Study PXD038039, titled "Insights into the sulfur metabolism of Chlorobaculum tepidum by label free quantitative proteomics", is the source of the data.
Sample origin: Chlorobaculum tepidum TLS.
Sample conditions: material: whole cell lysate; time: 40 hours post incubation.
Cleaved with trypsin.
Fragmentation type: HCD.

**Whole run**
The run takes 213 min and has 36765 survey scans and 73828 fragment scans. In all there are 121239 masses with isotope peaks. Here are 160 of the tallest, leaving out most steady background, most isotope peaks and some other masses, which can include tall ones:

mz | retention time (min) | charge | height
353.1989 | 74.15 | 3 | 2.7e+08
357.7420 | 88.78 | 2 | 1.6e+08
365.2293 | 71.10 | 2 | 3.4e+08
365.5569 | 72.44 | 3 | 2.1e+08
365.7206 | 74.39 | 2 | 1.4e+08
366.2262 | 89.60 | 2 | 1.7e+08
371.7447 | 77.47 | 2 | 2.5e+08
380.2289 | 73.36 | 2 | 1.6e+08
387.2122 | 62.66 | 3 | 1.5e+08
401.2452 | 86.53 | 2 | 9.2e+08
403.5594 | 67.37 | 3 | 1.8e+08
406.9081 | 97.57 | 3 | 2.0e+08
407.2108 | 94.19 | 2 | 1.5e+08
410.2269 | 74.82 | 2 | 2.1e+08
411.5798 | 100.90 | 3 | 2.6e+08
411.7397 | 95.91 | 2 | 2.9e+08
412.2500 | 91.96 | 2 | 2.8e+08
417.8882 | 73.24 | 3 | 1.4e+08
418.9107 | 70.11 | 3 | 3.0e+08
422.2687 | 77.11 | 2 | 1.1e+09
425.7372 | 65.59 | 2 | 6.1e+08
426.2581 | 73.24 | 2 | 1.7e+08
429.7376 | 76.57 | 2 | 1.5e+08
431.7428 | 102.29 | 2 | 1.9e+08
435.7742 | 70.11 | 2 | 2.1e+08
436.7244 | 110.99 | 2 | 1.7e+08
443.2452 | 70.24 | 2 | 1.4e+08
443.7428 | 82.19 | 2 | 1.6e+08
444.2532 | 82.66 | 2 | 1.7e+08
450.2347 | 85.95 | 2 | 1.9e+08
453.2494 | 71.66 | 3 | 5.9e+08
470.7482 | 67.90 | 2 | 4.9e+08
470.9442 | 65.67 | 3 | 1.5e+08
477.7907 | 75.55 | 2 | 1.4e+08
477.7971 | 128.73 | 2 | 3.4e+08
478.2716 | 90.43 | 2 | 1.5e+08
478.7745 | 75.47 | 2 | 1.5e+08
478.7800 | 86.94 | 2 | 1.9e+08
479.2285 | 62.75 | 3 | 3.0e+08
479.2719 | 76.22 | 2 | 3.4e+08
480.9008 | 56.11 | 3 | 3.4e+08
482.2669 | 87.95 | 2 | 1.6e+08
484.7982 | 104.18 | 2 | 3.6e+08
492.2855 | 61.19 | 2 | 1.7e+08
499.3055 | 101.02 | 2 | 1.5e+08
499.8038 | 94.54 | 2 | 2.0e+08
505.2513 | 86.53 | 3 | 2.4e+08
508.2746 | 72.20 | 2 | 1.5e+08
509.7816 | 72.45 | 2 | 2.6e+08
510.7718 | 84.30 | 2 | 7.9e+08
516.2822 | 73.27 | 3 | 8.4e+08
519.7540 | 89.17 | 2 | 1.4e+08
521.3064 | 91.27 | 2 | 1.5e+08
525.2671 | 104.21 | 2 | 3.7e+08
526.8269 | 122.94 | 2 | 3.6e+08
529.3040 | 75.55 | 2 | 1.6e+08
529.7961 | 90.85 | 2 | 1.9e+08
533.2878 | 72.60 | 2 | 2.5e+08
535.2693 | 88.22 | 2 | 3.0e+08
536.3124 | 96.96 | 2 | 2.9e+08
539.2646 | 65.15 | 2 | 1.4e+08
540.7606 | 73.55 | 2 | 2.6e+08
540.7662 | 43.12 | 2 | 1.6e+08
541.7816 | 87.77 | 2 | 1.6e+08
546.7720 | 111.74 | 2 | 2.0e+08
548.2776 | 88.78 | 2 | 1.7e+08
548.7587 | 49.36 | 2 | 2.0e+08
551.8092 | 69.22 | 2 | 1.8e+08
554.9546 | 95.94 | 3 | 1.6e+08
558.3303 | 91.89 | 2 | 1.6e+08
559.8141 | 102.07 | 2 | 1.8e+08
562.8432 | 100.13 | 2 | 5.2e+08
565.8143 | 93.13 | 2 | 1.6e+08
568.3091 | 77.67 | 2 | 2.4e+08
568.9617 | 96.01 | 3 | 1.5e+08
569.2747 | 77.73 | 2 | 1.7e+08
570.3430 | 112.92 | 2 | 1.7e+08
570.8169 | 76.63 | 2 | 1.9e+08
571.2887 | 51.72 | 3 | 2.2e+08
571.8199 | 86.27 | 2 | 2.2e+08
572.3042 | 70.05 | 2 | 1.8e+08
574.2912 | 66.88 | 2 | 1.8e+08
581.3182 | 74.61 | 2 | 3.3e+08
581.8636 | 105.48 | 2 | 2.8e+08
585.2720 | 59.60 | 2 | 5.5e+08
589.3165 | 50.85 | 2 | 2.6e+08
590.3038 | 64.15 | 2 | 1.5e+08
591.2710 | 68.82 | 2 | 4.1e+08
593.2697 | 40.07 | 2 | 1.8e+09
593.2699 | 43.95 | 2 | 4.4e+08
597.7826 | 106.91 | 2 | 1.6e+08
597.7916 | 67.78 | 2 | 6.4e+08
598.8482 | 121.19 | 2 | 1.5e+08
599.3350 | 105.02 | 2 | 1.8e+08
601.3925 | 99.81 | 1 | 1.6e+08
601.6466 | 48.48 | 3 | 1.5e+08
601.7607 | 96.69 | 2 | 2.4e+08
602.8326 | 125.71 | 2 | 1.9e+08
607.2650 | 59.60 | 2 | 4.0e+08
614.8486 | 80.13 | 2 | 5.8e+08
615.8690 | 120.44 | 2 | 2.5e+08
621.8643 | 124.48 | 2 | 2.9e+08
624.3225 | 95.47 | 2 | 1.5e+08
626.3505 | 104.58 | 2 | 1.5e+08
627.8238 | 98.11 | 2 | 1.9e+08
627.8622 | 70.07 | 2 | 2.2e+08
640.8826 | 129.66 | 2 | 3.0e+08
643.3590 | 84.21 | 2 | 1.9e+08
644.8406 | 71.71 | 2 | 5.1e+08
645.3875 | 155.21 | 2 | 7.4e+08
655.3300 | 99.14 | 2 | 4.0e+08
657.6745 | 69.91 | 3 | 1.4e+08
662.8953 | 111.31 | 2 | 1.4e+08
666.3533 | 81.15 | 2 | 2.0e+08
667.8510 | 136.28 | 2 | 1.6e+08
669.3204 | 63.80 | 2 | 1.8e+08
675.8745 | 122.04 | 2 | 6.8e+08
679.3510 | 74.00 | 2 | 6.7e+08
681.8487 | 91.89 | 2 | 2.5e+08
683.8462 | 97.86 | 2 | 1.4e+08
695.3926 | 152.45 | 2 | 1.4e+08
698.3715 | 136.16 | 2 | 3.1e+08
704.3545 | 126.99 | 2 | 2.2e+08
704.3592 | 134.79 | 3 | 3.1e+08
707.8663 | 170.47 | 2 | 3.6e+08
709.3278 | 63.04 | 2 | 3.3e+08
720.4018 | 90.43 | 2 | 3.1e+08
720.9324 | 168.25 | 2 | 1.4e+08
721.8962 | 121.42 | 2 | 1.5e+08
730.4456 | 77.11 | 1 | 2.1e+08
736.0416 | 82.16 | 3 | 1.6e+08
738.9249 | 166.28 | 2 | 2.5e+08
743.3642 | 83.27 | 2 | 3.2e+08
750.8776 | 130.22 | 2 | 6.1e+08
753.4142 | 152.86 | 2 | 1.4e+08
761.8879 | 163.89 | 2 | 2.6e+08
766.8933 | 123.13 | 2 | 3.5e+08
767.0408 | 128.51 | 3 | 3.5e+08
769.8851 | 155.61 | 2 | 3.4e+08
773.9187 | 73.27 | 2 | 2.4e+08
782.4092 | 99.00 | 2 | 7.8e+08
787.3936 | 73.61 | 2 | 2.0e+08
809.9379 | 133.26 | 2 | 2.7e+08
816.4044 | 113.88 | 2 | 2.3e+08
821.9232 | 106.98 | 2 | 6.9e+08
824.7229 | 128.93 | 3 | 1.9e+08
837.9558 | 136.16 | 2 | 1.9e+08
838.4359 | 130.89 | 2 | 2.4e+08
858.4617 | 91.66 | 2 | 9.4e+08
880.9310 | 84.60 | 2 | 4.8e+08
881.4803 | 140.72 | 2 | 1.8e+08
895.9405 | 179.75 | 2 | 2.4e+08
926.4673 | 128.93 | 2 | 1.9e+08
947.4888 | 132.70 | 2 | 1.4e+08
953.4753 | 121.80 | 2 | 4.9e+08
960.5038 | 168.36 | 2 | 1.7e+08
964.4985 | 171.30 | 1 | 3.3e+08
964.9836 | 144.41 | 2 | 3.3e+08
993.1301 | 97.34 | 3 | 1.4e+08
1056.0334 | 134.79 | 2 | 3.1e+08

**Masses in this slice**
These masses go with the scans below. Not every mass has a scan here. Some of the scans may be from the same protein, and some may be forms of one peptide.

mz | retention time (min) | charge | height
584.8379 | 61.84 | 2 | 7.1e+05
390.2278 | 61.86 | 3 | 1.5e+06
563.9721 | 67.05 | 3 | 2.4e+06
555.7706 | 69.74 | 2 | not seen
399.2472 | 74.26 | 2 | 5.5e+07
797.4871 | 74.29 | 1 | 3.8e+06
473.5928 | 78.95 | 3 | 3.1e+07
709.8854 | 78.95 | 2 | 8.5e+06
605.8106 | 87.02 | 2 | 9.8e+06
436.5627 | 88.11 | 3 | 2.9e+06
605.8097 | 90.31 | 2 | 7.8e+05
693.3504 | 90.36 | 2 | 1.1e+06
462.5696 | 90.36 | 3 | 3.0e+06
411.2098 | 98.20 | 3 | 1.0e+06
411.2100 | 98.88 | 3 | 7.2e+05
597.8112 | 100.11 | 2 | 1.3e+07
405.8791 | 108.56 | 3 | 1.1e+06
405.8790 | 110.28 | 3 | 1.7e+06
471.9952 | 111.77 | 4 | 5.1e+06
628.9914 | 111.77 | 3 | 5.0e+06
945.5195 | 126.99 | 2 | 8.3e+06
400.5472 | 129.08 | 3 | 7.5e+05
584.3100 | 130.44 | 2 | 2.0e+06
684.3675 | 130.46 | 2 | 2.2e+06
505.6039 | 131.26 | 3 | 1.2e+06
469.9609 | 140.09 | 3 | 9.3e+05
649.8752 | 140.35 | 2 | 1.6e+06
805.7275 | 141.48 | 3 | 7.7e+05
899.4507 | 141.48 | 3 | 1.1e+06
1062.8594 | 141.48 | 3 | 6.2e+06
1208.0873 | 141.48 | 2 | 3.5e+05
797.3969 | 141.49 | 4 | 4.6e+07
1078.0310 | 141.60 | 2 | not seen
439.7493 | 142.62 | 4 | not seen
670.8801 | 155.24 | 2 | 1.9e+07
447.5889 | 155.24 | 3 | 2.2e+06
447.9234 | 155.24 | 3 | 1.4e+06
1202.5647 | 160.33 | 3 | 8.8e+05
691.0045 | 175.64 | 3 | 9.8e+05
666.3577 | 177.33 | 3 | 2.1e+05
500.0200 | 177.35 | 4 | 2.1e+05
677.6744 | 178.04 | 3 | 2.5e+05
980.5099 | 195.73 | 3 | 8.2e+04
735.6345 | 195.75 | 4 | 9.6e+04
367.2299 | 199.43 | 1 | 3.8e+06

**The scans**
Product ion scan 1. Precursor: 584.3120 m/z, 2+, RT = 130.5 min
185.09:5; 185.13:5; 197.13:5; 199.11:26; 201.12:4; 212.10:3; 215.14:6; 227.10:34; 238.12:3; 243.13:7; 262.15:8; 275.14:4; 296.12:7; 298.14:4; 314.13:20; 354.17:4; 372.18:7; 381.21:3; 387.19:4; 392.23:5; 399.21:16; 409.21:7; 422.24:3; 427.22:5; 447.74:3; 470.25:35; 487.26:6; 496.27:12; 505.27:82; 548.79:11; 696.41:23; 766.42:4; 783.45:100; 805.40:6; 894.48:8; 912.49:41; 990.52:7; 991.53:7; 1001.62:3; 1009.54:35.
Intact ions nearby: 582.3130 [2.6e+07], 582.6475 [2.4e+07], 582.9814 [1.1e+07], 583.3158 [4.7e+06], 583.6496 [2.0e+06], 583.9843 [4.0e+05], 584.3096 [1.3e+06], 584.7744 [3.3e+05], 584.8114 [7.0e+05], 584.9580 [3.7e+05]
Fragment annotation: {"y7": 783.45, "y9 2+": 505.27, "y8": 912.49, "y9": 1009.54, "y4": 470.25, "int PE": 227.10, "int PE-CO": 199.11, "y6": 696.41, "int SPE": 314.13, "y3": 399.21, "y9-H2O 2+": 496.27, "y10 2+": 548.79, "y8-H2O": 894.48, "y2": 262.15, "y9-H2O": 991.53, "int SPE-H2O": 296.12, "int PESI": 427.22, "y7 2+": 392.23, "int SP": 185.09, "int LA": 185.13, "int SI": 201.12, "y7-NH3": 766.42, "y8-H2O 2+": 447.74, "b3-H2O": 238.12}
Peptide: ASPESILAHSR
Estimated probability: 99%
From: DNA-directed RNA polymerase subunit beta' (rpoC, Q8KG14)

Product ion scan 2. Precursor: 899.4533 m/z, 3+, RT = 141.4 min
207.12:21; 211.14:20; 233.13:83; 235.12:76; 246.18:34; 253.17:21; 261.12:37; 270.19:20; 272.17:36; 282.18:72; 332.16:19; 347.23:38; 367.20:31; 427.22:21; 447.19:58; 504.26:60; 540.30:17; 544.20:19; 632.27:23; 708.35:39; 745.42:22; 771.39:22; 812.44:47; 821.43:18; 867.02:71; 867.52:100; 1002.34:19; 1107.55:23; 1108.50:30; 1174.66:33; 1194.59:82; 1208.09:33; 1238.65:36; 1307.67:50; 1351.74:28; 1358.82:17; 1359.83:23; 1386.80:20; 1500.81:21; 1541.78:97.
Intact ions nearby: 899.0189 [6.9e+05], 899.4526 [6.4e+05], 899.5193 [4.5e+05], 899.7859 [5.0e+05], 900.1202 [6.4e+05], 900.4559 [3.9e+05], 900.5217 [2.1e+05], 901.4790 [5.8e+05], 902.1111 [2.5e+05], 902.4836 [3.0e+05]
Fragment annotation: {"y14": 1541.78, "y11": 1194.59, "b3": 282.18, "y4": 504.26, "int PYAD": 447.19, "y12": 1307.67, "y6": 708.35, "y22 2+": 1208.09, "y3": 367.20, "int PYADNA": 632.27, "y10": 1107.55, "y14 2+": 771.39, "int PYA": 332.16, "y7": 821.43}
Peptide: PALPYADNALEPHISANTIGFHYGK
Estimated probability: 90%
From: Superoxide dismutase (sodB, Q8KD44)

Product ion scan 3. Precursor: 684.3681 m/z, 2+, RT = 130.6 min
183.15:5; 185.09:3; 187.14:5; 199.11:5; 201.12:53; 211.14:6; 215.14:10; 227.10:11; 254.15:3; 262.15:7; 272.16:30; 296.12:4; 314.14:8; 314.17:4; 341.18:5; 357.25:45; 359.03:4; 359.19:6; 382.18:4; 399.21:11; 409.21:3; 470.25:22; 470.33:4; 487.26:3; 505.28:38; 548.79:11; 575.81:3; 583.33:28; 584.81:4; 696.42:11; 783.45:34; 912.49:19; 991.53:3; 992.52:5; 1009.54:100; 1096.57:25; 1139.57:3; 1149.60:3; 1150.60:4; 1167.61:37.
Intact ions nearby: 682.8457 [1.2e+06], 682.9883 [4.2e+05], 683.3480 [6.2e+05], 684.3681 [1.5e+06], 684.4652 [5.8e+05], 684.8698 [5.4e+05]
Compared with scan 1, the neutral mass is about 200.11 Da heavier. The two peak together, so the shorter may have broken off the longer in the ion source. Shared peaks include scan 1's y3, y4, y6, y7, y8, y9, y9 2+ and y10 2+.
Fragment annotation: {"y9": 1009.54, "b2": 201.12, "y9 2+": 505.28, "y11": 1167.61, "y7": 783.45, "b3": 272.16, "y5": 583.33, "y10": 1096.57, "y4": 470.25, "y8": 912.49, "y10 2+": 548.79, "y3": 399.21, "int PE": 227.10, "y6": 696.42, "int SPE": 314.14, "y2": 262.15, "b4": 359.19, "int PE-CO": 199.11, "y9-NH3": 992.52, "b4-H2O": 341.18, "int SPE-H2O": 296.12, "y11-NH3": 1150.60, "y3-NH3": 382.18, "int SP": 185.09, "b3-H2O": 254.15, "y11-H2O": 1149.60, "y9-H2O": 991.53}
Peptide: SIASPESILAHSR
Estimated probability: 99%
From: DNA-directed RNA polymerase subunit beta' (rpoC, Q8KG14)

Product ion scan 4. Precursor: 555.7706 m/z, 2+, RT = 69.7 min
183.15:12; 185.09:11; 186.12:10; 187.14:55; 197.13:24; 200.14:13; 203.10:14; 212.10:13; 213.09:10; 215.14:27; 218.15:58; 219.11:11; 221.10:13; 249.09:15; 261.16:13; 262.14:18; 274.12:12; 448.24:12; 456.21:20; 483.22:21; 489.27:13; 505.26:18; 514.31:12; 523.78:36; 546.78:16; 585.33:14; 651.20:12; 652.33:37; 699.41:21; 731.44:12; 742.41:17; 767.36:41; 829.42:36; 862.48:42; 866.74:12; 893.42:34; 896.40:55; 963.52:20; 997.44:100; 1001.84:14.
Fragment annotation: {"y9": 997.44, "a2": 187.14, "y8": 896.40, "y7": 767.36, "y6": 652.33, "b2": 215.14, "b2-H2O": 197.13, "y2": 262.14, "y5": 505.26, "y4": 448.24}
Peptide: ITEDFGSVDK
Estimated probability: 99%
From: Superoxide dismutase (sodB, Q8KD44)

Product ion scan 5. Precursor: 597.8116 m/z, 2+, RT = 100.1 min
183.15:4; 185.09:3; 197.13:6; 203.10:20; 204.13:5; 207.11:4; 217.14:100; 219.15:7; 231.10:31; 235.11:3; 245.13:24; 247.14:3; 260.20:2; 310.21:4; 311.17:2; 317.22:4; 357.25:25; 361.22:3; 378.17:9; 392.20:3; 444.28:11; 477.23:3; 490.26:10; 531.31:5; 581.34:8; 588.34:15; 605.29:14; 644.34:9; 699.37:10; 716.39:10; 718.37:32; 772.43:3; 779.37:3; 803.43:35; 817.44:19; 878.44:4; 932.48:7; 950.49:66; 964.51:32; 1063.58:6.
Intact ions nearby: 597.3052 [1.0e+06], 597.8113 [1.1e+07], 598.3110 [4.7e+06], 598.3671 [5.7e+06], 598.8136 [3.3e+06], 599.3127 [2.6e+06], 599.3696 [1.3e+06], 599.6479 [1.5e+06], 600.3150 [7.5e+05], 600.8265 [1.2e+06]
Fragment annotation: {"a2": 217.14, "y9": 950.49, "y8": 803.43, "y3": 357.25, "b2": 245.13, "y6": 588.34, "y4": 444.28, "y7-NH3": 699.37, "y7": 716.39, "y9-H2O": 932.48, "y10": 1063.58, "y5": 531.31, "int FS-CO": 207.11, "int FS": 235.11, "b3": 392.20, "int SP": 185.09, "y2": 260.20}
Peptide: MIFSQGSSPLK
Estimated probability: 99%
From: DNA-directed RNA polymerase subunit beta' (rpoC, Q8KG14)
Likely also present: TEFVIDEVSR [z=2] - b2 231.10, y3 361.22, b3 378.17, b4 477.23, y4 490.26, y5 605.29, y6 718.37, y7 817.44, y8 964.51

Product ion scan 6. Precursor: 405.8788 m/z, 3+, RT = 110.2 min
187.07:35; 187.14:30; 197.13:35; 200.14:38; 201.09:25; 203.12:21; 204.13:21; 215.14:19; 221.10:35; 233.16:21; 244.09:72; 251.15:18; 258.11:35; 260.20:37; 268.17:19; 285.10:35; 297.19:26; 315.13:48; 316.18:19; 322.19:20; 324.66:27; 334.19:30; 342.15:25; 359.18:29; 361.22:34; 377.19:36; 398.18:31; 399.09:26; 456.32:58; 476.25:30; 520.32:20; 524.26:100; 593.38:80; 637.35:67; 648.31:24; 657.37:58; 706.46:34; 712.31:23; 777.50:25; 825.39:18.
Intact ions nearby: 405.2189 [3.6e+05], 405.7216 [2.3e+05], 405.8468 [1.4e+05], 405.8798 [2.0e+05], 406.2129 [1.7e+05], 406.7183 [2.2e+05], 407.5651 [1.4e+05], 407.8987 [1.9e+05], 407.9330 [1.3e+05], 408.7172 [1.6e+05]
Fragment annotation: {"y5-CH4SO": 593.38, "y4-CH4SO": 456.32, "y5": 657.37, "y2": 260.20, "y6-CH4SO": 706.46, "y3 2+": 187.14, "y7-CH4SO": 777.50, "y4": 520.32}
Peptide: MGGEAIHM[+15.9949]LLK
Estimated probability: 90%
From: DNA-directed RNA polymerase subunit beta' (rpoC, Q8KG14)

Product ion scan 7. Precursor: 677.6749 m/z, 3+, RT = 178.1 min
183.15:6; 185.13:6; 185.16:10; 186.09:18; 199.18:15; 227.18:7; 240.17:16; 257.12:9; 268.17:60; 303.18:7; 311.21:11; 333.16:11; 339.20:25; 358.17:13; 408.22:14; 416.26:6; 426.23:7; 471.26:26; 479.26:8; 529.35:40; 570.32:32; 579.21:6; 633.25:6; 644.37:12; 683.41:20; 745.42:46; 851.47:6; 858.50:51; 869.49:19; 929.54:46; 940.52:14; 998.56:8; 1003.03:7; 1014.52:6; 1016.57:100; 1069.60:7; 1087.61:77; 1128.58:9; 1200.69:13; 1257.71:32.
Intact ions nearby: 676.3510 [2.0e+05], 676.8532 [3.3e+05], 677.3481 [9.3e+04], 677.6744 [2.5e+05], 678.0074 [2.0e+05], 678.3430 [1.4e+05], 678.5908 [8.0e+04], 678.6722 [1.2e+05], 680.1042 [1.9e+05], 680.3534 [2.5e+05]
Fragment annotation: {"y6": 570.32, "y5": 471.26, "y7": 683.41, "y8": 869.49, "b2": 186.09, "y9": 940.52, "y4": 358.17, "b3": 257.12}
Peptide: NAAATQFGSGWAWLVLD[-18.0106]GGK
Estimated probability: 40%
From: Superoxide dismutase (sodB, Q8KD44), if the peptide is right

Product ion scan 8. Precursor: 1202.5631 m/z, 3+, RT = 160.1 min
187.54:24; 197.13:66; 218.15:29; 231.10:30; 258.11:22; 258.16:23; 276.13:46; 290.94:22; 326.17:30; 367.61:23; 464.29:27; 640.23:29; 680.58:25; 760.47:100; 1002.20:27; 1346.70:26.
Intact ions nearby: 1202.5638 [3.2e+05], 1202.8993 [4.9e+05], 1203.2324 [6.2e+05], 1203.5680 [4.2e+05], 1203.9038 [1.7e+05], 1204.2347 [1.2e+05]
Fragment annotation: {"y7": 760.47, "b2-H2O": 197.13, "int FQ": 276.13, "b3-H2O": 326.17, "int TE": 231.10, "y2": 218.15, "y4": 464.29, "y12": 1346.70, "int EQ": 258.11}
Peptide: LTEEQYFQIITEYEDNQDLEDNDPAKFVAK
Estimated probability: 60%
From: DNA-directed RNA polymerase subunit beta' (rpoC, Q8KG14), if the peptide is right

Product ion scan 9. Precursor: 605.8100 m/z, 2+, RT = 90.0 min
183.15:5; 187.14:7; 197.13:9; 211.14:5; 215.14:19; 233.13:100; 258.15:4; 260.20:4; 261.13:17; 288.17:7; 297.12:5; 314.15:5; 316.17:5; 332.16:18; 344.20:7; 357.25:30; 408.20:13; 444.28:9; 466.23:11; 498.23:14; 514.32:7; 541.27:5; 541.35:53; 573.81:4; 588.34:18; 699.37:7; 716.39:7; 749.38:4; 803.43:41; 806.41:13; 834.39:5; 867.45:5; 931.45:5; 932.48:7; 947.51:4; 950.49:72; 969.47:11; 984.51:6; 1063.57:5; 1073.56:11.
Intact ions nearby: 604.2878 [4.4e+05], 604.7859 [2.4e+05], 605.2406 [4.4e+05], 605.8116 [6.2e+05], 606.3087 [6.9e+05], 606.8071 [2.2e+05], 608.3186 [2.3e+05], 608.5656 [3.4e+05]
Against scan 5, this peptide measures about 16.00 Da heavier. The peaks in common include that scan's y2, y3, y4, y6, y7, y8, y9 and y10. Moved by the same mass: that scan's b2 to 261.13, b3 to 408.20.
Fragment annotation: {"a2": 233.13, "y9": 950.49, "y8": 803.43, "y3": 357.25, "y6": 588.34, "b2": 261.13, "b3": 408.20, "y4": 444.28, "b2-CH4SO": 197.13, "y7-NH3": 699.37, "y9-H2O": 932.48, "b3-CH4SO": 344.20, "y7": 716.39, "y10": 1063.57, "int PL": 211.14, "int PL-CO": 183.15, "prec-CH4SO 2+": 573.81, "y2": 260.20}
Peptide: M[+15.9949]IFSQGSSPLK
Estimated probability: 99%
From: DNA-directed RNA polymerase subunit beta' (rpoC, Q8KG14)

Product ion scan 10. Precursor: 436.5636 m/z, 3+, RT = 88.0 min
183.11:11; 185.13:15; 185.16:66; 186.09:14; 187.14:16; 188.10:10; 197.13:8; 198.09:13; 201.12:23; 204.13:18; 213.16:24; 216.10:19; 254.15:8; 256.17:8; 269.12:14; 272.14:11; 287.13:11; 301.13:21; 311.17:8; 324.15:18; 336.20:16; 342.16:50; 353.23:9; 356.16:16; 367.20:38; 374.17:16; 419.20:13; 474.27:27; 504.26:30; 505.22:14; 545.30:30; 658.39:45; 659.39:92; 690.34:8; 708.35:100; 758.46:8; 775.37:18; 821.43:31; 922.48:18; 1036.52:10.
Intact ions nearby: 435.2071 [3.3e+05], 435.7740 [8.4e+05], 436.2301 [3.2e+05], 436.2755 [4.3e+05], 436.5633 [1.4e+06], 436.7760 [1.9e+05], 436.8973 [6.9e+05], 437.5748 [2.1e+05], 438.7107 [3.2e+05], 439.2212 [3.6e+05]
Relative to scan 2, this peptide measures about 1388.67 Da lighter. Recurring here: scan 2's y3, y4, y6 and y7.
Fragment annotation: {"y6": 708.35, "int GFH": 342.16, "y3": 367.20, "y7": 821.43, "y4": 504.26, "b2": 201.12, "y8": 922.48, "y2": 204.13, "int SANT": 374.17, "int ANT-H2O": 269.12, "int GFHY": 505.22, "int ANT": 287.13, "b2-H2O": 183.11, "y9": 1036.52, "b3-H2O": 254.15}
Peptide: ISANTIGFHYGK
Estimated probability: 99%
From: Superoxide dismutase (sodB, Q8KD44)

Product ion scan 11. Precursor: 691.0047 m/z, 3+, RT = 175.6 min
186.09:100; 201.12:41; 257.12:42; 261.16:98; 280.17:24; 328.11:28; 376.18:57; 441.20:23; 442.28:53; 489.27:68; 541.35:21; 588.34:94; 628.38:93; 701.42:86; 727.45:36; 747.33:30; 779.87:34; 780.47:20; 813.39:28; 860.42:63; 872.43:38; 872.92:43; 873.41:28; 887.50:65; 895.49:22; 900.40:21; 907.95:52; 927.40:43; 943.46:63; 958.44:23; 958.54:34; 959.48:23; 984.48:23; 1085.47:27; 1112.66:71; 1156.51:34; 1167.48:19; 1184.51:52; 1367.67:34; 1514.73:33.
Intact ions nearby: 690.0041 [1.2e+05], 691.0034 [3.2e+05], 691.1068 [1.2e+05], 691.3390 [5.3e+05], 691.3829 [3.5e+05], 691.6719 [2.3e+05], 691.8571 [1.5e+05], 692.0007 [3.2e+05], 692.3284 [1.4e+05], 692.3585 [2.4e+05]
Fragment annotation: none
Peptide: unassigned

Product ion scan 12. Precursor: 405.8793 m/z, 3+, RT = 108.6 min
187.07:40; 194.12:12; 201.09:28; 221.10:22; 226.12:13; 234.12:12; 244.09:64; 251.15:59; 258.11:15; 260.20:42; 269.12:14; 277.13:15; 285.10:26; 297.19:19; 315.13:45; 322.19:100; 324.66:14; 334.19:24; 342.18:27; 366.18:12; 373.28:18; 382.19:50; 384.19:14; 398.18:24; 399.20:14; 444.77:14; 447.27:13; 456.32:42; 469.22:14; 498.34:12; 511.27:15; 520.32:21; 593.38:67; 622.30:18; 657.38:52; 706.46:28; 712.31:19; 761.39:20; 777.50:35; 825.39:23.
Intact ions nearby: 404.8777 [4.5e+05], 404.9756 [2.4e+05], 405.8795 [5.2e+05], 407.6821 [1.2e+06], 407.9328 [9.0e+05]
The same precursor as scan 6, but 2 min earlier. The peaks in common include that scan's y2, y4 and y5.
Fragment annotation: {"y5-CH4SO": 593.38, "y5": 657.38, "y4-CH4SO": 456.32, "y2": 260.20, "y7-CH4SO": 777.50, "y6-CH4SO": 706.46, "y4": 520.32, "y3": 373.28}
Peptide: MGGEAIHM[+15.9949]LLK
Estimated probability: 90%
From: DNA-directed RNA polymerase subunit beta' (rpoC, Q8KG14)

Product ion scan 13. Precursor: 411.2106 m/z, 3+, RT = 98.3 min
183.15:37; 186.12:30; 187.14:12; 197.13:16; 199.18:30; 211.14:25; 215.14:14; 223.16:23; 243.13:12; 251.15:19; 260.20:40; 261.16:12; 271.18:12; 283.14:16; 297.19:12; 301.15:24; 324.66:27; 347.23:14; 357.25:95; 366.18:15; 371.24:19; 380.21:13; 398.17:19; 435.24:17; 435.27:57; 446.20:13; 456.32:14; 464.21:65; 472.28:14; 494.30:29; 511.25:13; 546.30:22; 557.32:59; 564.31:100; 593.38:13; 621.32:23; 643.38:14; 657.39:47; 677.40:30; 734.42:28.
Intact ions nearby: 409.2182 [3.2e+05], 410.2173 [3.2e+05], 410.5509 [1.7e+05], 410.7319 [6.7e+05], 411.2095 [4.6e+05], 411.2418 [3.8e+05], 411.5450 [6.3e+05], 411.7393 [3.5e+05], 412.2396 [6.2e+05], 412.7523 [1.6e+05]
Fragment annotation: {"y2": 260.20, "y4-CH4SO": 456.32, "b6-CH4SO": 511.25, "y5-CH4SO": 593.38, "y3 2+": 187.14}
Peptide: M[+15.9949]GGEAIHM[+15.9949]LLK
Estimated probability: 60%
From: DNA-directed RNA polymerase subunit beta' (rpoC, Q8KG14), if the peptide is right
Likely also present: SGLEFIR [z=2] - y3 435.27, y4 564.31, y5 677.40, y6 734.42

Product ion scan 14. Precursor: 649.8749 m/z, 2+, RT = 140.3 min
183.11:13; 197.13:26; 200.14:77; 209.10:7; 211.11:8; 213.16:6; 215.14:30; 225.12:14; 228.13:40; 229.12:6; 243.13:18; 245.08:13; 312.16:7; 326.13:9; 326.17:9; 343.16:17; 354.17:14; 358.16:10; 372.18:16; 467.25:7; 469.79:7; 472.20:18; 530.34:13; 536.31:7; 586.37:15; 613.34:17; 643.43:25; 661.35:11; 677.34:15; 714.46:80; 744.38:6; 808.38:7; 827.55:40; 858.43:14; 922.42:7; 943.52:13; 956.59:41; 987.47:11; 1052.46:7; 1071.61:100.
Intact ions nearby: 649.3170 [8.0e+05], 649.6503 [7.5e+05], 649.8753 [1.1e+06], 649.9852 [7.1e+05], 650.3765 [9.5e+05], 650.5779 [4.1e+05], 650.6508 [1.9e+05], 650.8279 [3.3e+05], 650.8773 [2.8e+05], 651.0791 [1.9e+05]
Fragment annotation: {"y9": 1071.61, "y6": 714.46, "a2": 200.14, "y8": 956.59, "y7": 827.55, "b2": 228.13, "int EI-CO": 215.14, "y5": 643.43, "b4": 472.20, "int EI": 243.13, "b3": 343.16, "int EI-H2O": 225.12, "y4": 530.34, "int DE": 245.08, "int LDE": 358.16, "b3-NH3": 326.13, "b2-NH3": 211.11, "y9 2+": 536.31, "y8-H2O 2+": 469.79, "int LD": 229.12}
Peptide: NLDEIALNLRK
Estimated probability: 99%
From: DNA-directed RNA polymerase subunit beta' (rpoC, Q8KG14)

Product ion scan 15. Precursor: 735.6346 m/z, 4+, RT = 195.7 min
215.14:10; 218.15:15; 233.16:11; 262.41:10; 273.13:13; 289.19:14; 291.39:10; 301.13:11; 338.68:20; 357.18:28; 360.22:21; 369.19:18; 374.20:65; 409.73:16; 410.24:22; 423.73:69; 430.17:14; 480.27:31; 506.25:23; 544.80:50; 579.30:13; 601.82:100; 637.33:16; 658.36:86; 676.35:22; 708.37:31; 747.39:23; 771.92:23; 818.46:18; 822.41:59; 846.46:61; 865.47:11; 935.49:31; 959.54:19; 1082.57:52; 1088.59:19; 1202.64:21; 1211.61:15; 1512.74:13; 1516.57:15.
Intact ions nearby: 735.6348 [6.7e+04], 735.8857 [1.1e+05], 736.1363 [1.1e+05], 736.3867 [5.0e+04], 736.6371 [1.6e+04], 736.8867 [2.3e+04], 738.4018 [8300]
Fragment annotation: {"b11 2+": 601.82, "b12 2+": 658.36, "b8 2+": 423.73, "b7 2+": 374.20, "b8": 846.46, "y8": 822.41, "y10": 1082.57, "b10 2+": 544.80, "y7": 708.37, "b9 2+": 480.27, "y9": 935.49, "int IEN": 357.18, "b7": 747.39, "b14 2+": 771.92, "b4": 506.25, "b6": 676.35, "y4": 360.22, "b11": 1202.64, "b6 2+": 338.68, "b9": 959.54, "b10": 1088.59, "a8": 818.46, "b3": 369.19, "y6": 637.33, "y11": 1211.61, "y2": 218.15, "y3": 289.19, "int NWE": 430.17, "int NW-CO": 273.13, "int NW": 301.13}
Peptide: RPDHVAAVIENLINWEFINANYAAAK
Estimated probability: 99%
From: Superoxide dismutase (sodB, Q8KD44)

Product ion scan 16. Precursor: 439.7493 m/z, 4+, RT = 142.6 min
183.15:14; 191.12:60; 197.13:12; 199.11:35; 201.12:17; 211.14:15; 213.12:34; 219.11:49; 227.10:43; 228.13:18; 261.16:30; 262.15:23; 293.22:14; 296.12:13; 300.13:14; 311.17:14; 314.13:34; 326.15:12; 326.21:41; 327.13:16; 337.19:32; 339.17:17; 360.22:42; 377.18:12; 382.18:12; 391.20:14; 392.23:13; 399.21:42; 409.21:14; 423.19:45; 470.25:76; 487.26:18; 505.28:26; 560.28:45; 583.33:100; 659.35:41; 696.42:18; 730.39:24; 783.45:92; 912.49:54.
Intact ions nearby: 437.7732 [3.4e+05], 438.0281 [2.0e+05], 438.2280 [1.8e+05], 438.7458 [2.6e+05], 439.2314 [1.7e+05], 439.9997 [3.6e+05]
Compared with scan 3, this peptide measures about 388.25 Da heavier. The peaks in common include scan 3's y2, y3, y4, y5, y6, y7, y8 and y9 2+.
Fragment annotation: {"y5": 583.33, "y7": 783.45, "y4": 470.25, "y8": 912.49, "int PE": 227.10, "y3": 399.21, "int PE-CO": 199.11, "int SPE": 314.13, "y9 3+": 337.19, "y9 2+": 505.28, "y2": 262.15, "y6": 696.42, "int SI": 201.12, "y7 2+": 392.23, "int SPE-H2O": 296.12, "y3-NH3": 382.18}
Peptide: IKFSIASPESILAHSR
Estimated probability: 99%
From: DNA-directed RNA polymerase subunit beta' (rpoC, Q8KG14)

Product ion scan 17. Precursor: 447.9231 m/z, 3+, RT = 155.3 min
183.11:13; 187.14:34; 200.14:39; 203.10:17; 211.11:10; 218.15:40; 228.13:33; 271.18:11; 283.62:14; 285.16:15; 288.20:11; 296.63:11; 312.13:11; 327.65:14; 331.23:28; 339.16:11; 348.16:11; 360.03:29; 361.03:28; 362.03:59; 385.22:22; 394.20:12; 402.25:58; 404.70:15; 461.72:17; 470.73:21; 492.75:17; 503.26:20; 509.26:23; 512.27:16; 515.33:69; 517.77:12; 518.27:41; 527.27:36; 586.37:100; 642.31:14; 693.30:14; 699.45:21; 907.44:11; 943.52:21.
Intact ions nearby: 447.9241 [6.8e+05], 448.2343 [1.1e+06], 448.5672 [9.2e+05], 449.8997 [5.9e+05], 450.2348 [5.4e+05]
Fragment annotation: {"y5": 586.37, "y4": 515.33, "y3": 402.25, "y3-NH3": 385.22, "y8": 943.52, "y6": 699.45, "b3": 285.16, "b6": 642.31, "y2-NH3": 271.18, "y2": 288.20}
Peptide: GLNLDEIALNLR at M+1
Estimated probability: 99%
From: DNA-directed RNA polymerase subunit beta' (rpoC, Q8KG14)

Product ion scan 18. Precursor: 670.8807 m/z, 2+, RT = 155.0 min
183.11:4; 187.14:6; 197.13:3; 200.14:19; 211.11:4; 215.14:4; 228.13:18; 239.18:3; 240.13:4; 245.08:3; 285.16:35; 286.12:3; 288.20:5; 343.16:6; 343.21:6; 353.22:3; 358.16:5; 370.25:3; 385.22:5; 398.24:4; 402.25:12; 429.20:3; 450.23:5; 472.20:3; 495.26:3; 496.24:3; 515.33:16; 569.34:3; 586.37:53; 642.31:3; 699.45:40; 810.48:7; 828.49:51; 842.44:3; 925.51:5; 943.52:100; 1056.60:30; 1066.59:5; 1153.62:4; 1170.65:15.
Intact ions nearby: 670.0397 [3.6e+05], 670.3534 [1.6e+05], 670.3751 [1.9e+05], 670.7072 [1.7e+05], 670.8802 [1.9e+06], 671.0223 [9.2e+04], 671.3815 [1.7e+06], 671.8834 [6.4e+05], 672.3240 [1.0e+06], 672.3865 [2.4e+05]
Fragment annotation: {"y8": 943.52, "y5": 586.37, "y7": 828.49, "y6": 699.45, "b3": 285.16, "y9": 1056.60, "int LN-CO": 200.14, "int LN": 228.13, "y4": 515.33, "y10": 1170.65, "y3": 402.25, "y7-H2O": 810.48, "int NLD": 343.16, "y8-H2O": 925.51, "int LDE": 358.16, "y2": 288.20, "y3-NH3": 385.22, "y10-NH3": 1153.62, "b4": 398.24, "a4": 370.25, "y5-NH3": 569.34, "int NLDE": 472.20, "int DEIA": 429.20, "int DE": 245.08, "b6": 642.31, "b5-NH3": 496.24, "b5-H2O": 495.26}
Peptide: GLNLDEIALNLR
Estimated probability: 99%
From: DNA-directed RNA polymerase subunit beta' (rpoC, Q8KG14)

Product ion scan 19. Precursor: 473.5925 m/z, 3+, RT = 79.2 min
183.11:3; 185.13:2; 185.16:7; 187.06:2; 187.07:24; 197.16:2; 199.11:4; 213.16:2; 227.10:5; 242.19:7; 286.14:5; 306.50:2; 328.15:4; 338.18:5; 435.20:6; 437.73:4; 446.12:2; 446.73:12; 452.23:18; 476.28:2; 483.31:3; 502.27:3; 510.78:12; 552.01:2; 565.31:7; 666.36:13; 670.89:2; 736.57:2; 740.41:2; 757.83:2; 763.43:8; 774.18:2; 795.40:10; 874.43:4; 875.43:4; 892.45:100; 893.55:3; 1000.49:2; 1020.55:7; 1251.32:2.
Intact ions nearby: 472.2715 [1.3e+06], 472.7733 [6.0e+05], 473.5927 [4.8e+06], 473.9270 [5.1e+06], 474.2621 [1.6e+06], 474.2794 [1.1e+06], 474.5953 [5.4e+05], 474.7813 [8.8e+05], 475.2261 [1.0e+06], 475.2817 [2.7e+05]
Fragment annotation: {"y7": 892.45, "b2": 187.07, "y3": 452.23, "y5": 666.36, "y7 2+": 446.73, "y8 2+": 510.78, "y6": 795.40, "y4": 565.31, "int VL-CO": 185.16, "int LK": 242.19, "y8": 1020.55, "y3-NH3": 435.20, "b3": 286.14, "y2": 338.18, "int PE": 227.10, "int PE-CO": 199.11, "y7-NH3": 875.43, "int PET": 328.15, "y7-H2O 2+": 437.73, "y7-H2O": 874.43, "y8-NH3 2+": 502.27, "int VL": 213.16}
Peptide: GEVLKPETINYR
Estimated probability: 99%
From: DNA-directed RNA polymerase subunit beta' (rpoC, Q8KG14)

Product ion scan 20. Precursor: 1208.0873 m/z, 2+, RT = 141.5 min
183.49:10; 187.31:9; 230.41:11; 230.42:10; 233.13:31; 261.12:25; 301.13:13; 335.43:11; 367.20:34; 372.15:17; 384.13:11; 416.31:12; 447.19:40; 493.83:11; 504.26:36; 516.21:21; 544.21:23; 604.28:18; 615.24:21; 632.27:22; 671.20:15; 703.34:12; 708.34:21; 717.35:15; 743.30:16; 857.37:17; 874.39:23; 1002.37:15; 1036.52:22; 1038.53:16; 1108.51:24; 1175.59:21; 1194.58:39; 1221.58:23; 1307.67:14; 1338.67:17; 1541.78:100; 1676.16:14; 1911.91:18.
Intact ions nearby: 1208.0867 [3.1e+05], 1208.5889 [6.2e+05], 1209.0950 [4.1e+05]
Against scan 2, the neutral mass is about 281.18 Da lighter. The two peak together, so the shorter may have broken off the longer in the ion source. Shared peaks include scan 2's y3, y4, y6, y11, y12 and y14.
Fragment annotation: {"y14": 1541.78, "b4": 447.19, "y11": 1194.58, "y4": 504.26, "y3": 367.20, "a2": 233.13, "b2": 261.12, "b10": 1108.51, "b11": 1221.58, "b8": 874.39, "b5-NH3": 544.21, "b6": 632.27, "y9": 1036.52, "y6": 708.34, "b6-NH3": 615.24, "b18": 1911.91, "int ADNA": 372.15, "b8-NH3": 857.37, "y12": 1307.67, "int HY": 301.13}
Peptide: PYADNALEPHISANTIGFHYGK
Estimated probability: 90%
From: Superoxide dismutase (sodB, Q8KD44)

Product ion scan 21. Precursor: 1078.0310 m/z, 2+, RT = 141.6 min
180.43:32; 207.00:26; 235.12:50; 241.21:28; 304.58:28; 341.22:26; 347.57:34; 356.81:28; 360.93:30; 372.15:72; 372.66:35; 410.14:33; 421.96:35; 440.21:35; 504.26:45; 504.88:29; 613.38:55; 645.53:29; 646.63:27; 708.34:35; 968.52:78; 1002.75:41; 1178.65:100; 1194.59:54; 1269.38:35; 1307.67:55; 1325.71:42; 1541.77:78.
Relative to scan 20, this peptide measures about 260.11 Da lighter. Shared peaks include scan 20's y4, y6, y11, y12 and y14. Shifted by that mass: scan 20's b6 to 372.15 (b4 here).
Fragment annotation: {"y14": 1541.77, "b4": 372.15, "y12": 1307.67, "y11": 1194.59, "y4": 504.26, "y6": 708.34}
Peptide: ADNALEPHISANTIGFHYGK
Estimated probability: 90%
From: Superoxide dismutase (sodB, Q8KD44)

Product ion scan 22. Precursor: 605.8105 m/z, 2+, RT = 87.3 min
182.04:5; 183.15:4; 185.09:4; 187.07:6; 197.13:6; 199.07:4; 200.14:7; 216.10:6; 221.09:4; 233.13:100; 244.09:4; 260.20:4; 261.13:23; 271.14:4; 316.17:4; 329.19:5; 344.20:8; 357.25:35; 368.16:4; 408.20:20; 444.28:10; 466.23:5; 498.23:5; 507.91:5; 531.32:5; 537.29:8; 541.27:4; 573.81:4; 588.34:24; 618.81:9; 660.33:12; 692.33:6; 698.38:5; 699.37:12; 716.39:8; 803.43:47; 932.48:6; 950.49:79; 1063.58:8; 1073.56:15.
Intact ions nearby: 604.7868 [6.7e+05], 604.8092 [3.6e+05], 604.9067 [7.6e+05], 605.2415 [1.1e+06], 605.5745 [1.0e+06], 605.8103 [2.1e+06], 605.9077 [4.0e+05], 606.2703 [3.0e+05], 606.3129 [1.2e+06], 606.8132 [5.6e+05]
Same precursor as scan 9, but 3 min earlier. Recurring here: that scan's y2, y3, y4, y6, y7, y8, y9 and y10.
Fragment annotation: {"a2": 233.13, "y9": 950.49, "y8": 803.43, "y3": 357.25, "y6": 588.34, "b2": 261.13, "b3": 408.20, "y7-NH3": 699.37, "y4": 444.28, "y10": 1063.58, "y7": 716.39, "b3-CH4SO": 344.20, "y9-H2O": 932.48, "int SQ": 216.10, "b2-CH4SO": 197.13, "y5": 531.32, "y7-H2O": 698.38, "prec-CH4SO 2+": 573.81, "y2": 260.20, "int SP": 185.09}
Peptide: M[+15.9949]IFSQGSSPLK
Estimated probability: 99%
From: DNA-directed RNA polymerase subunit beta' (rpoC, Q8KG14)

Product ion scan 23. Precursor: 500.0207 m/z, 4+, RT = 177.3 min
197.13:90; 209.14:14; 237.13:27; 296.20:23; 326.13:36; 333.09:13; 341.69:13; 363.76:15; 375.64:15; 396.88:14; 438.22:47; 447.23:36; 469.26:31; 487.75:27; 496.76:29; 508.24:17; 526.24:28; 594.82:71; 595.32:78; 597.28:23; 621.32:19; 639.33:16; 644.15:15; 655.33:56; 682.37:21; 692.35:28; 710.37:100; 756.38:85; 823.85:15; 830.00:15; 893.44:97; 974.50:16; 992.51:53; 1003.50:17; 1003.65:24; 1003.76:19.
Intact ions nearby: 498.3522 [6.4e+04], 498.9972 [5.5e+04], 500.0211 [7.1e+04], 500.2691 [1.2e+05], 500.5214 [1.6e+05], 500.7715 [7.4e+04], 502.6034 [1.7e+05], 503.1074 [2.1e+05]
Fragment annotation: {"b7": 710.37, "y6": 893.44, "int VP": 197.13, "y5": 756.38, "y9 2+ M+1": 595.32, "y9 2+": 594.82, "y4": 655.33, "y7": 992.51, "y6-H2O 2+": 438.22, "b3": 326.13, "y6 2+": 447.23, "y3": 469.26, "y7 2+": 496.76, "b7-H2O": 692.35, "b5": 526.24, "int VH": 237.13, "y7-H2O 2+": 487.75, "int VPV": 296.20, "a7": 682.37, "b6-H2O": 621.32, "b5-H2O": 508.24, "y7-H2O": 974.50, "b6": 639.33, "y9 3+": 396.88, "int VH-CO": 209.14}
Peptide: MGHISLAVPVVHTWFFR
Estimated probability: 99%
From: DNA-directed RNA polymerase subunit beta' (rpoC, Q8KG14)

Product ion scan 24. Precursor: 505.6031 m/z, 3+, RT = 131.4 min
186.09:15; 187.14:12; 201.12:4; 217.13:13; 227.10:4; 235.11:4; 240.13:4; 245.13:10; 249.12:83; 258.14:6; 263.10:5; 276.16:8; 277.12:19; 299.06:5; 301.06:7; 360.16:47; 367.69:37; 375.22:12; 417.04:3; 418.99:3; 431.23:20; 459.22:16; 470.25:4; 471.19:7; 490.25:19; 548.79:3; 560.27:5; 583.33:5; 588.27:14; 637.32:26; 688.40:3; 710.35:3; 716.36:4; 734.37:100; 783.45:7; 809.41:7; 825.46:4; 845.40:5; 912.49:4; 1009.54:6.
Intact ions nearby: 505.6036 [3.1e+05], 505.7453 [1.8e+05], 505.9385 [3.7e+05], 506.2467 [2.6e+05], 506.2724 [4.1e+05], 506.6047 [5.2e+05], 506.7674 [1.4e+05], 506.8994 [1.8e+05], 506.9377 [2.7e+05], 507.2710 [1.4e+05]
Against scan 3, the neutral mass is about 147.07 Da heavier. Shared peaks include scan 3's y4, y5, y7, y8, y9 and y10 2+.
Fragment annotation: {"y7": 783.45, "y9": 1009.54, "y5": 583.33, "y4": 470.25, "b2": 235.11, "y8": 912.49, "y10 2+": 548.79}
Peptide: FSIASPESILAHSR
Estimated probability: 90%
From: DNA-directed RNA polymerase subunit beta' (rpoC, Q8KG14)

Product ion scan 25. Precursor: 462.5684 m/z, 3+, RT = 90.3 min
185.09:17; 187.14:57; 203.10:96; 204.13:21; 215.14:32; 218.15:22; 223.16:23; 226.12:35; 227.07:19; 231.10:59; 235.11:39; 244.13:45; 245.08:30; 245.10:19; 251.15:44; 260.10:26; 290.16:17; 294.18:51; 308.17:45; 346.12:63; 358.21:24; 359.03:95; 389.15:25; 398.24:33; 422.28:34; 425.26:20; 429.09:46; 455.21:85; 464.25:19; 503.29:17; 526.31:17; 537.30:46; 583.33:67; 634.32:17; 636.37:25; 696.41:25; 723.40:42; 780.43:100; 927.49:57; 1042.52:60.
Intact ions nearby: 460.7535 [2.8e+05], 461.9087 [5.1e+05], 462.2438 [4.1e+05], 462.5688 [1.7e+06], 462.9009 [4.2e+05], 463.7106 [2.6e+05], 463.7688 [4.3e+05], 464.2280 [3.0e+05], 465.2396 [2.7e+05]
Compared with scan 4, the neutral mass is about 275.16 Da heavier. The peaks in common include that scan's b2. Moved by the same mass: scan 4's y2 to 537.30 (y4 here), y4 to 723.40 (y6 here), y5 to 780.43 (y7 here), y6 to 927.49 (y8 here), y7 to 1042.52 (y9 here).
Fragment annotation: {"y7": 780.43, "int TED": 346.12, "y9": 1042.52, "y8": 927.49, "a2": 187.14, "y2": 294.18, "y4": 537.30, "int GSV": 244.13, "y6": 723.40, "int GSV-H2O": 226.12, "y3": 422.28, "b2": 215.14, "y5": 636.37, "y8 2+": 464.25}
Peptide: ITEDFGSVDKFK
Estimated probability: 99%
From: Superoxide dismutase (sodB, Q8KD44)

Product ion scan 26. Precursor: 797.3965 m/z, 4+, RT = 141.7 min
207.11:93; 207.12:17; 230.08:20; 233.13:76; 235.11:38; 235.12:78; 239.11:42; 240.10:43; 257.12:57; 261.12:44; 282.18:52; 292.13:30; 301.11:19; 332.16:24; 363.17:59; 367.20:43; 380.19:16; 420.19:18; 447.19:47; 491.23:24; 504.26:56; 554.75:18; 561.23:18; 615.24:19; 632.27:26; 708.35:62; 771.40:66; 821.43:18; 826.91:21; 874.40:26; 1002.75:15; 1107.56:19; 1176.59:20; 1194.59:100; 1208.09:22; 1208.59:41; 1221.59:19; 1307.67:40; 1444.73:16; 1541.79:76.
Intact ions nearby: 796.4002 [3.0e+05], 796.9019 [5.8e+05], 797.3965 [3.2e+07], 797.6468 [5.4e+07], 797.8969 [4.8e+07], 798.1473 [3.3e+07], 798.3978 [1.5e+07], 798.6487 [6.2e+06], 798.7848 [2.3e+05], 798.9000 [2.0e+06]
Relative to scan 2, this peptide measures about 490.22 Da heavier. The two peak together, so the shorter may have broken off the longer in the ion source. Recurring here: that scan's y6, y7, y10, y11, y12, y14, y14 2+ and y22 2+.
Fragment annotation: {"y11": 1194.59, "a2": 207.11, "int PH": 235.12, "y14": 1541.79, "int PY-CO": 233.13, "y14 2+": 771.40, "y6": 708.35, "b3": 363.17, "int QQ": 257.12, "y4": 504.26, "int PAL": 282.18, "int PYAD": 447.19, "int PY": 261.12, "y3": 367.20, "y22 2+ M+1": 1208.59, "y12": 1307.67, "b2": 235.11, "int YQ": 292.13, "int PYADNA": 632.27, "int PYA": 332.16, "b4": 491.23, "y22 2+": 1208.09, "y15-H2O 2+": 826.91, "int DN": 230.08, "y11-H2O": 1176.59, "int ADN": 301.11, "y10": 1107.56, "int PYADN": 561.23, "int YQQ": 420.19, "y7": 821.43, "int PH-CO": 207.12, "y13": 1444.73}
Peptide: AYQQPALPYADNALEPHISANTIGFHYGK
Estimated probability: 90%
From: Superoxide dismutase (sodB, Q8KD44)

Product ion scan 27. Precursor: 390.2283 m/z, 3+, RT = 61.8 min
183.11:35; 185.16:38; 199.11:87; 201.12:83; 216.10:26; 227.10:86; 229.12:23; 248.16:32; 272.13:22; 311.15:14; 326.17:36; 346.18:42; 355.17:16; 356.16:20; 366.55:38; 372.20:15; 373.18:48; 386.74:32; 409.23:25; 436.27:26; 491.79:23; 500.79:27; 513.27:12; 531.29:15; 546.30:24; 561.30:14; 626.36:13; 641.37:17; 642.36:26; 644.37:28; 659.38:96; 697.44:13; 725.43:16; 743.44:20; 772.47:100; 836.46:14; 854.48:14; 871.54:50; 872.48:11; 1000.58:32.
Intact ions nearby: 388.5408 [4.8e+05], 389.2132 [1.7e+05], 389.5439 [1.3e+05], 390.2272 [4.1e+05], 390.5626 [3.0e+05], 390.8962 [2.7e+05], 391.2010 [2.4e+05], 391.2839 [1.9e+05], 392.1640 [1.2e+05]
Fragment annotation: {"y6": 772.47, "y5": 659.38, "y7": 871.54, "y9 3+": 366.55, "int PEV": 326.17, "y6 2+": 386.74, "y8": 1000.58, "y8 2+": 500.79, "y7 2+": 436.27, "y5-NH3": 642.36, "y4": 546.30, "y8-H2O 2+": 491.79, "y5-H2O": 641.37, "int LRNE": 513.27}
Peptide: APEVILRNEK
Estimated probability: 99%
From: DNA-directed RNA polymerase subunit beta' (rpoC, Q8KG14)

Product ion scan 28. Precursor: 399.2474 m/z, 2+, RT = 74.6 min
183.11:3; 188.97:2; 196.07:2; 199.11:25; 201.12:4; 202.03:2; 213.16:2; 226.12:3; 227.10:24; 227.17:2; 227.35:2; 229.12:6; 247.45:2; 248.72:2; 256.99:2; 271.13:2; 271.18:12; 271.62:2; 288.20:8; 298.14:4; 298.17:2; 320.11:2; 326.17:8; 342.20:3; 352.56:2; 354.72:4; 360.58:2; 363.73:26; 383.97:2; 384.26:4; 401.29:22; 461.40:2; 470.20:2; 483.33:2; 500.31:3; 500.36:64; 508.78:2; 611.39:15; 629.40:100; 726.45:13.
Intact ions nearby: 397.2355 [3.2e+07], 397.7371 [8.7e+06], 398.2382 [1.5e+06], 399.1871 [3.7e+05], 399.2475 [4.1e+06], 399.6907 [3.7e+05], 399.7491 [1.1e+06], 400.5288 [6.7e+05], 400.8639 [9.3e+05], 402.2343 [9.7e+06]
Against scan 27, the neutral mass is about 371.18 Da lighter. Moved by the same mass: that scan's y5 to 288.20 (y2 here), y6 to 401.29 (y3 here), y7 to 500.36 (y4 here), y8 to 629.40 (y5 here).
Fragment annotation: {"y5": 629.40, "y4": 500.36, "y6 2+": 363.73, "int PE-CO": 199.11, "int PE": 227.10, "y3": 401.29, "y5-H2O": 611.39, "y6": 726.45, "y2-NH3": 271.18, "int PEV": 326.17, "y2": 288.20, "int EV": 229.12, "y6-H2O 2+": 354.72, "int EV-CO": 201.12, "y3-NH3": 384.26, "b3": 298.14, "int EVI": 342.20, "int VI": 213.16, "y4-NH3": 483.33, "int IL": 227.17}
Peptide: APEVILR
Estimated probability: 99%
From: DNA-directed RNA polymerase subunit beta' (rpoC, Q8KG14)

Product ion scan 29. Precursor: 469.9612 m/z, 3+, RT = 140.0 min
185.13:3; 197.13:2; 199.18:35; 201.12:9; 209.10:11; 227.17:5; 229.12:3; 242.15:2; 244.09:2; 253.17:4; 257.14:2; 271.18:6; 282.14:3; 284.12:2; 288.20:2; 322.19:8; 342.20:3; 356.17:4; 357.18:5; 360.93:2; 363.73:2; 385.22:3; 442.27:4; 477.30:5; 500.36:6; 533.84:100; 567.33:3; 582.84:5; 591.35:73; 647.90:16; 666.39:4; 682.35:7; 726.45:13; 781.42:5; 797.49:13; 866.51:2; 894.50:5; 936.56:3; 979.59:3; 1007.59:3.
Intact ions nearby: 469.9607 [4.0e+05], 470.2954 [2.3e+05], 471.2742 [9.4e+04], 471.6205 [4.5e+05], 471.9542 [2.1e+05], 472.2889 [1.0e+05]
Against scan 28, this peptide measures about 610.38 Da heavier. Recurring here: that scan's y2, y4, y6 and y6 2+.
Fragment annotation: {"y9 2+": 533.84, "y10 2+": 591.35, "a2": 199.18, "y11 2+": 647.90, "y7": 797.49, "y6": 726.45, "int ID-CO": 201.12, "y2-NH3": 271.18, "y4": 500.36, "b2": 227.17, "y8 2+": 477.30, "y10-NH3 2+": 582.84, "int ID": 229.12, "int DIR": 385.22, "y8-NH3": 936.56, "b3": 342.20, "b9": 1007.59, "a9": 979.59, "y6 2+": 363.73, "y2": 288.20}
Peptide: LIDIRAPEVILR
Estimated probability: 99%
From: DNA-directed RNA polymerase subunit beta' (rpoC, Q8KG14)

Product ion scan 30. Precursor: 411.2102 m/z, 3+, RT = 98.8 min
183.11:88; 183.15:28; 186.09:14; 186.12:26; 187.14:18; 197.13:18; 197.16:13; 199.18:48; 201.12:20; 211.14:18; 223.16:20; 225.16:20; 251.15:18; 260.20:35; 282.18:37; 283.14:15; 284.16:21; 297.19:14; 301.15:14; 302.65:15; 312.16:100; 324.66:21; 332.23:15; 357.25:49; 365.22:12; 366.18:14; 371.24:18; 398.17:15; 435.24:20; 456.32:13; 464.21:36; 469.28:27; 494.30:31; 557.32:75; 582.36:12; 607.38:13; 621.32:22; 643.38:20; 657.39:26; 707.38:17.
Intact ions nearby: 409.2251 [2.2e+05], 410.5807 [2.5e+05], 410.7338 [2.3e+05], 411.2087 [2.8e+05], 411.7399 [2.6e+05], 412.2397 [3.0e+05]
Fragment annotation: {"y2": 260.20, "y3 2+": 187.14, "y4-CH4SO": 456.32}
Peptide: M[+15.9949]GGEAIHM[+15.9949]LLK
Estimated probability: 60%
From: DNA-directed RNA polymerase subunit beta' (rpoC, Q8KG14), if the peptide is right

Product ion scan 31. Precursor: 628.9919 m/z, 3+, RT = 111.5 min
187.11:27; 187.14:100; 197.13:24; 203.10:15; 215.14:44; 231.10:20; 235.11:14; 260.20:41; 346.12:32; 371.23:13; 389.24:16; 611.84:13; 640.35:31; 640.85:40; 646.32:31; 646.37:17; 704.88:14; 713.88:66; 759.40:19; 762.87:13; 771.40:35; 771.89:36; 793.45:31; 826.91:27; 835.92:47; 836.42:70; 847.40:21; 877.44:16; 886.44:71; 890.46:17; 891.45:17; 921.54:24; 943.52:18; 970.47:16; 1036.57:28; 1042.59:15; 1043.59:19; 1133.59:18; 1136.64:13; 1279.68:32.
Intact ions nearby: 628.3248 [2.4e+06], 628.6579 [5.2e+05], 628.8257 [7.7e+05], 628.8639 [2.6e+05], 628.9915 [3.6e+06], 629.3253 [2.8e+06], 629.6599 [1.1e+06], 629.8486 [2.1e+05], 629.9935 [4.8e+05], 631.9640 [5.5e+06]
Against scan 25, the neutral mass is about 499.27 Da heavier. Shared peaks include scan 25's b2. Shifted by that mass, divided by the ion's charge: that scan's y2 to 793.45 (y6 here), y3 to 921.54 (y7 here), y4 to 1036.57 (y8 here), y7 to 1279.68 (y11 here), y8 2+ to 713.88 (y12 2+ here).
Fragment annotation: {"a2": 187.14, "y15 2+": 886.44, "y14 2+ M+1": 836.42, "y12 2+": 713.88, "y14 2+": 835.92, "b2": 215.14, "y2": 260.20, "y11 2+ M+1": 640.85, "y13 2+ M+1": 771.89, "y13 2+": 771.40, "int TED": 346.12, "y11": 1279.68, "y11 2+": 640.35, "y6": 793.45, "y8": 1036.57, "int SV": 187.11, "y14-H2O 2+": 826.91, "y7": 921.54, "b2-H2O": 197.13, "int TE": 231.10, "y5": 646.37, "y3": 389.24, "y15-H2O 2+": 877.44, "int TE-CO": 203.10, "y12-H2O 2+": 704.88, "y3-H2O": 371.23, "y10 2+": 611.84}
Peptide: ITEDFGSVDKFKEELK
Estimated probability: 99%
From: Superoxide dismutase (sodB, Q8KD44)
Likely also present: TIVAIIPSTGER [z=2] - y6 646.32, y7 759.40, y9 943.52, y10 1042.59

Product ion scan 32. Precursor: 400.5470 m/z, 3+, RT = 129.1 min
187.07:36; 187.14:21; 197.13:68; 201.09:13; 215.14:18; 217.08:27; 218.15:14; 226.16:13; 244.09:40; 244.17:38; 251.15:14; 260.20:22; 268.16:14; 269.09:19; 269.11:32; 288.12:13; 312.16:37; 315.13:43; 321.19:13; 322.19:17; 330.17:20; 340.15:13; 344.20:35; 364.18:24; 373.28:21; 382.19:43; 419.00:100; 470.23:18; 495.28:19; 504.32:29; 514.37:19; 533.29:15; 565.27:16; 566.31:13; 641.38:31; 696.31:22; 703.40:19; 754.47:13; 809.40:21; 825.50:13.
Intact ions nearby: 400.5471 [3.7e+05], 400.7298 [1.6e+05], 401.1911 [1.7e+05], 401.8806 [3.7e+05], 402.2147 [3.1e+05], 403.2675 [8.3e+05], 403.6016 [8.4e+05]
Against scan 6, the neutral mass is about 16.00 Da lighter. The peaks in common include scan 6's y2 and y3 2+. Shifted by that mass: that scan's y4 to 504.32, y5 to 641.38.
Fragment annotation: {"y5": 641.38, "y4": 504.32, "y2": 260.20, "b7": 696.31, "y3": 373.28, "y3 2+": 187.14, "y5 2+": 321.19, "y6": 754.47, "y7": 825.50}
Peptide: MGGEAIHMLLK
Estimated probability: 99%
From: DNA-directed RNA polymerase subunit beta' (rpoC, Q8KG14)

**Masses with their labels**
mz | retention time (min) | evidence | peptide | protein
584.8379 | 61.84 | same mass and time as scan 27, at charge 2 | APEVILRNEK | rpoC
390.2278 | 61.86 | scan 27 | APEVILRNEK | rpoC
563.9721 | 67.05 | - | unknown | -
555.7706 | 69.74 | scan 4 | ITEDFGSVDK | sodB
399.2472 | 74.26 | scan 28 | APEVILR | rpoC
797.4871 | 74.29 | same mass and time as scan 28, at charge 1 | APEVILR | rpoC
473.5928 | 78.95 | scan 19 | GEVLKPETINYR | rpoC
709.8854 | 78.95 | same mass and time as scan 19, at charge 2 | GEVLKPETINYR | rpoC
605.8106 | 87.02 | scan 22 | M[+15.9949]IFSQGSSPLK | rpoC
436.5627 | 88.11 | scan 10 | ISANTIGFHYGK | sodB
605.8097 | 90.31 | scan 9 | M[+15.9949]IFSQGSSPLK | rpoC
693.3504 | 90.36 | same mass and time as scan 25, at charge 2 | ITEDFGSVDKFK | sodB
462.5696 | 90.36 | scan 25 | ITEDFGSVDKFK | sodB
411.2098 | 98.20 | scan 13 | M[+15.9949]GGEAIHM[+15.9949]LLK (uncertain) | rpoC, if the peptide is right
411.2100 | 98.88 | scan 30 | M[+15.9949]GGEAIHM[+15.9949]LLK (uncertain) | rpoC, if the peptide is right
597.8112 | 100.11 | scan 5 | MIFSQGSSPLK | rpoC
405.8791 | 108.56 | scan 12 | MGGEAIHM[+15.9949]LLK | rpoC
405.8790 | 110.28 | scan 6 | MGGEAIHM[+15.9949]LLK | rpoC
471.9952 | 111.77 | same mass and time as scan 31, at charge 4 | ITEDFGSVDKFKEELK | sodB
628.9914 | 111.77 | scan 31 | ITEDFGSVDKFKEELK | sodB
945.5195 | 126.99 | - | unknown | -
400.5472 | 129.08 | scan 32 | MGGEAIHMLLK | rpoC
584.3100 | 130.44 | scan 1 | ASPESILAHSR | rpoC
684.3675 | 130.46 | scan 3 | SIASPESILAHSR | rpoC
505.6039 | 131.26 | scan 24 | FSIASPESILAHSR | rpoC
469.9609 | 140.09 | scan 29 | LIDIRAPEVILR | rpoC
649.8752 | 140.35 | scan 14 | NLDEIALNLRK | rpoC
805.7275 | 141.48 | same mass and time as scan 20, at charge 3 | PYADNALEPHISANTIGFHYGK | sodB
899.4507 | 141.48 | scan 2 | PALPYADNALEPHISANTIGFHYGK | sodB
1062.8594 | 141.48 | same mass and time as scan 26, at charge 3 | AYQQPALPYADNALEPHISANTIGFHYGK | sodB
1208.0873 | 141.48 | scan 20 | PYADNALEPHISANTIGFHYGK | sodB
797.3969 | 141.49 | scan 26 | AYQQPALPYADNALEPHISANTIGFHYGK | sodB
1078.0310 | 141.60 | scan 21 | ADNALEPHISANTIGFHYGK | sodB
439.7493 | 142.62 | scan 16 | IKFSIASPESILAHSR | rpoC
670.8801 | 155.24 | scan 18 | GLNLDEIALNLR | rpoC
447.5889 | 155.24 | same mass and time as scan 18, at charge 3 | GLNLDEIALNLR | rpoC
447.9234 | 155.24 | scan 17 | GLNLDEIALNLR at M+1 | rpoC
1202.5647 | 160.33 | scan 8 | LTEEQYFQIITEYEDNQDLEDNDPAKFVAK (uncertain) | rpoC, if the peptide is right
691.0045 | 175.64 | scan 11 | unknown | -
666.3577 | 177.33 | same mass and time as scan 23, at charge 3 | MGHISLAVPVVHTWFFR | rpoC
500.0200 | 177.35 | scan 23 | MGHISLAVPVVHTWFFR | rpoC
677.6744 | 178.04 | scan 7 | NAAATQFGSGWAWLVLD[-18.0106]GGK (only a guess) | sodB, if the peptide is right
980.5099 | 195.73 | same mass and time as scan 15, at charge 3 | RPDHVAAVIENLINWEFINANYAAAK | sodB
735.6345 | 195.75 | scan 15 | RPDHVAAVIENLINWEFINANYAAAK | sodB
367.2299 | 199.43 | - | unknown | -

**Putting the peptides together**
- Scans 1, 3, 5, 6, 9, 12, 14, 16, 17, 18, 19, 22, 23, 24, 27, 28, 29 and 32: 13 peptides of DNA-directed RNA polymerase subunit beta' (rpoC, Q8KG14). These scans cover residues 1-11, 17-44, 99-115, 191-214 and 320-334 of its 1490 residues. Scans 8, 13 and 30 may belong here too.
- Scans 2, 4, 10, 15, 20, 21, 25, 26 and 31: 9 peptides of Superoxide dismutase (sodB, Q8KD44). These scans cover residues 2-30, 102-117 and 175-200 of its 200 residues. Scan 7 may belong here too.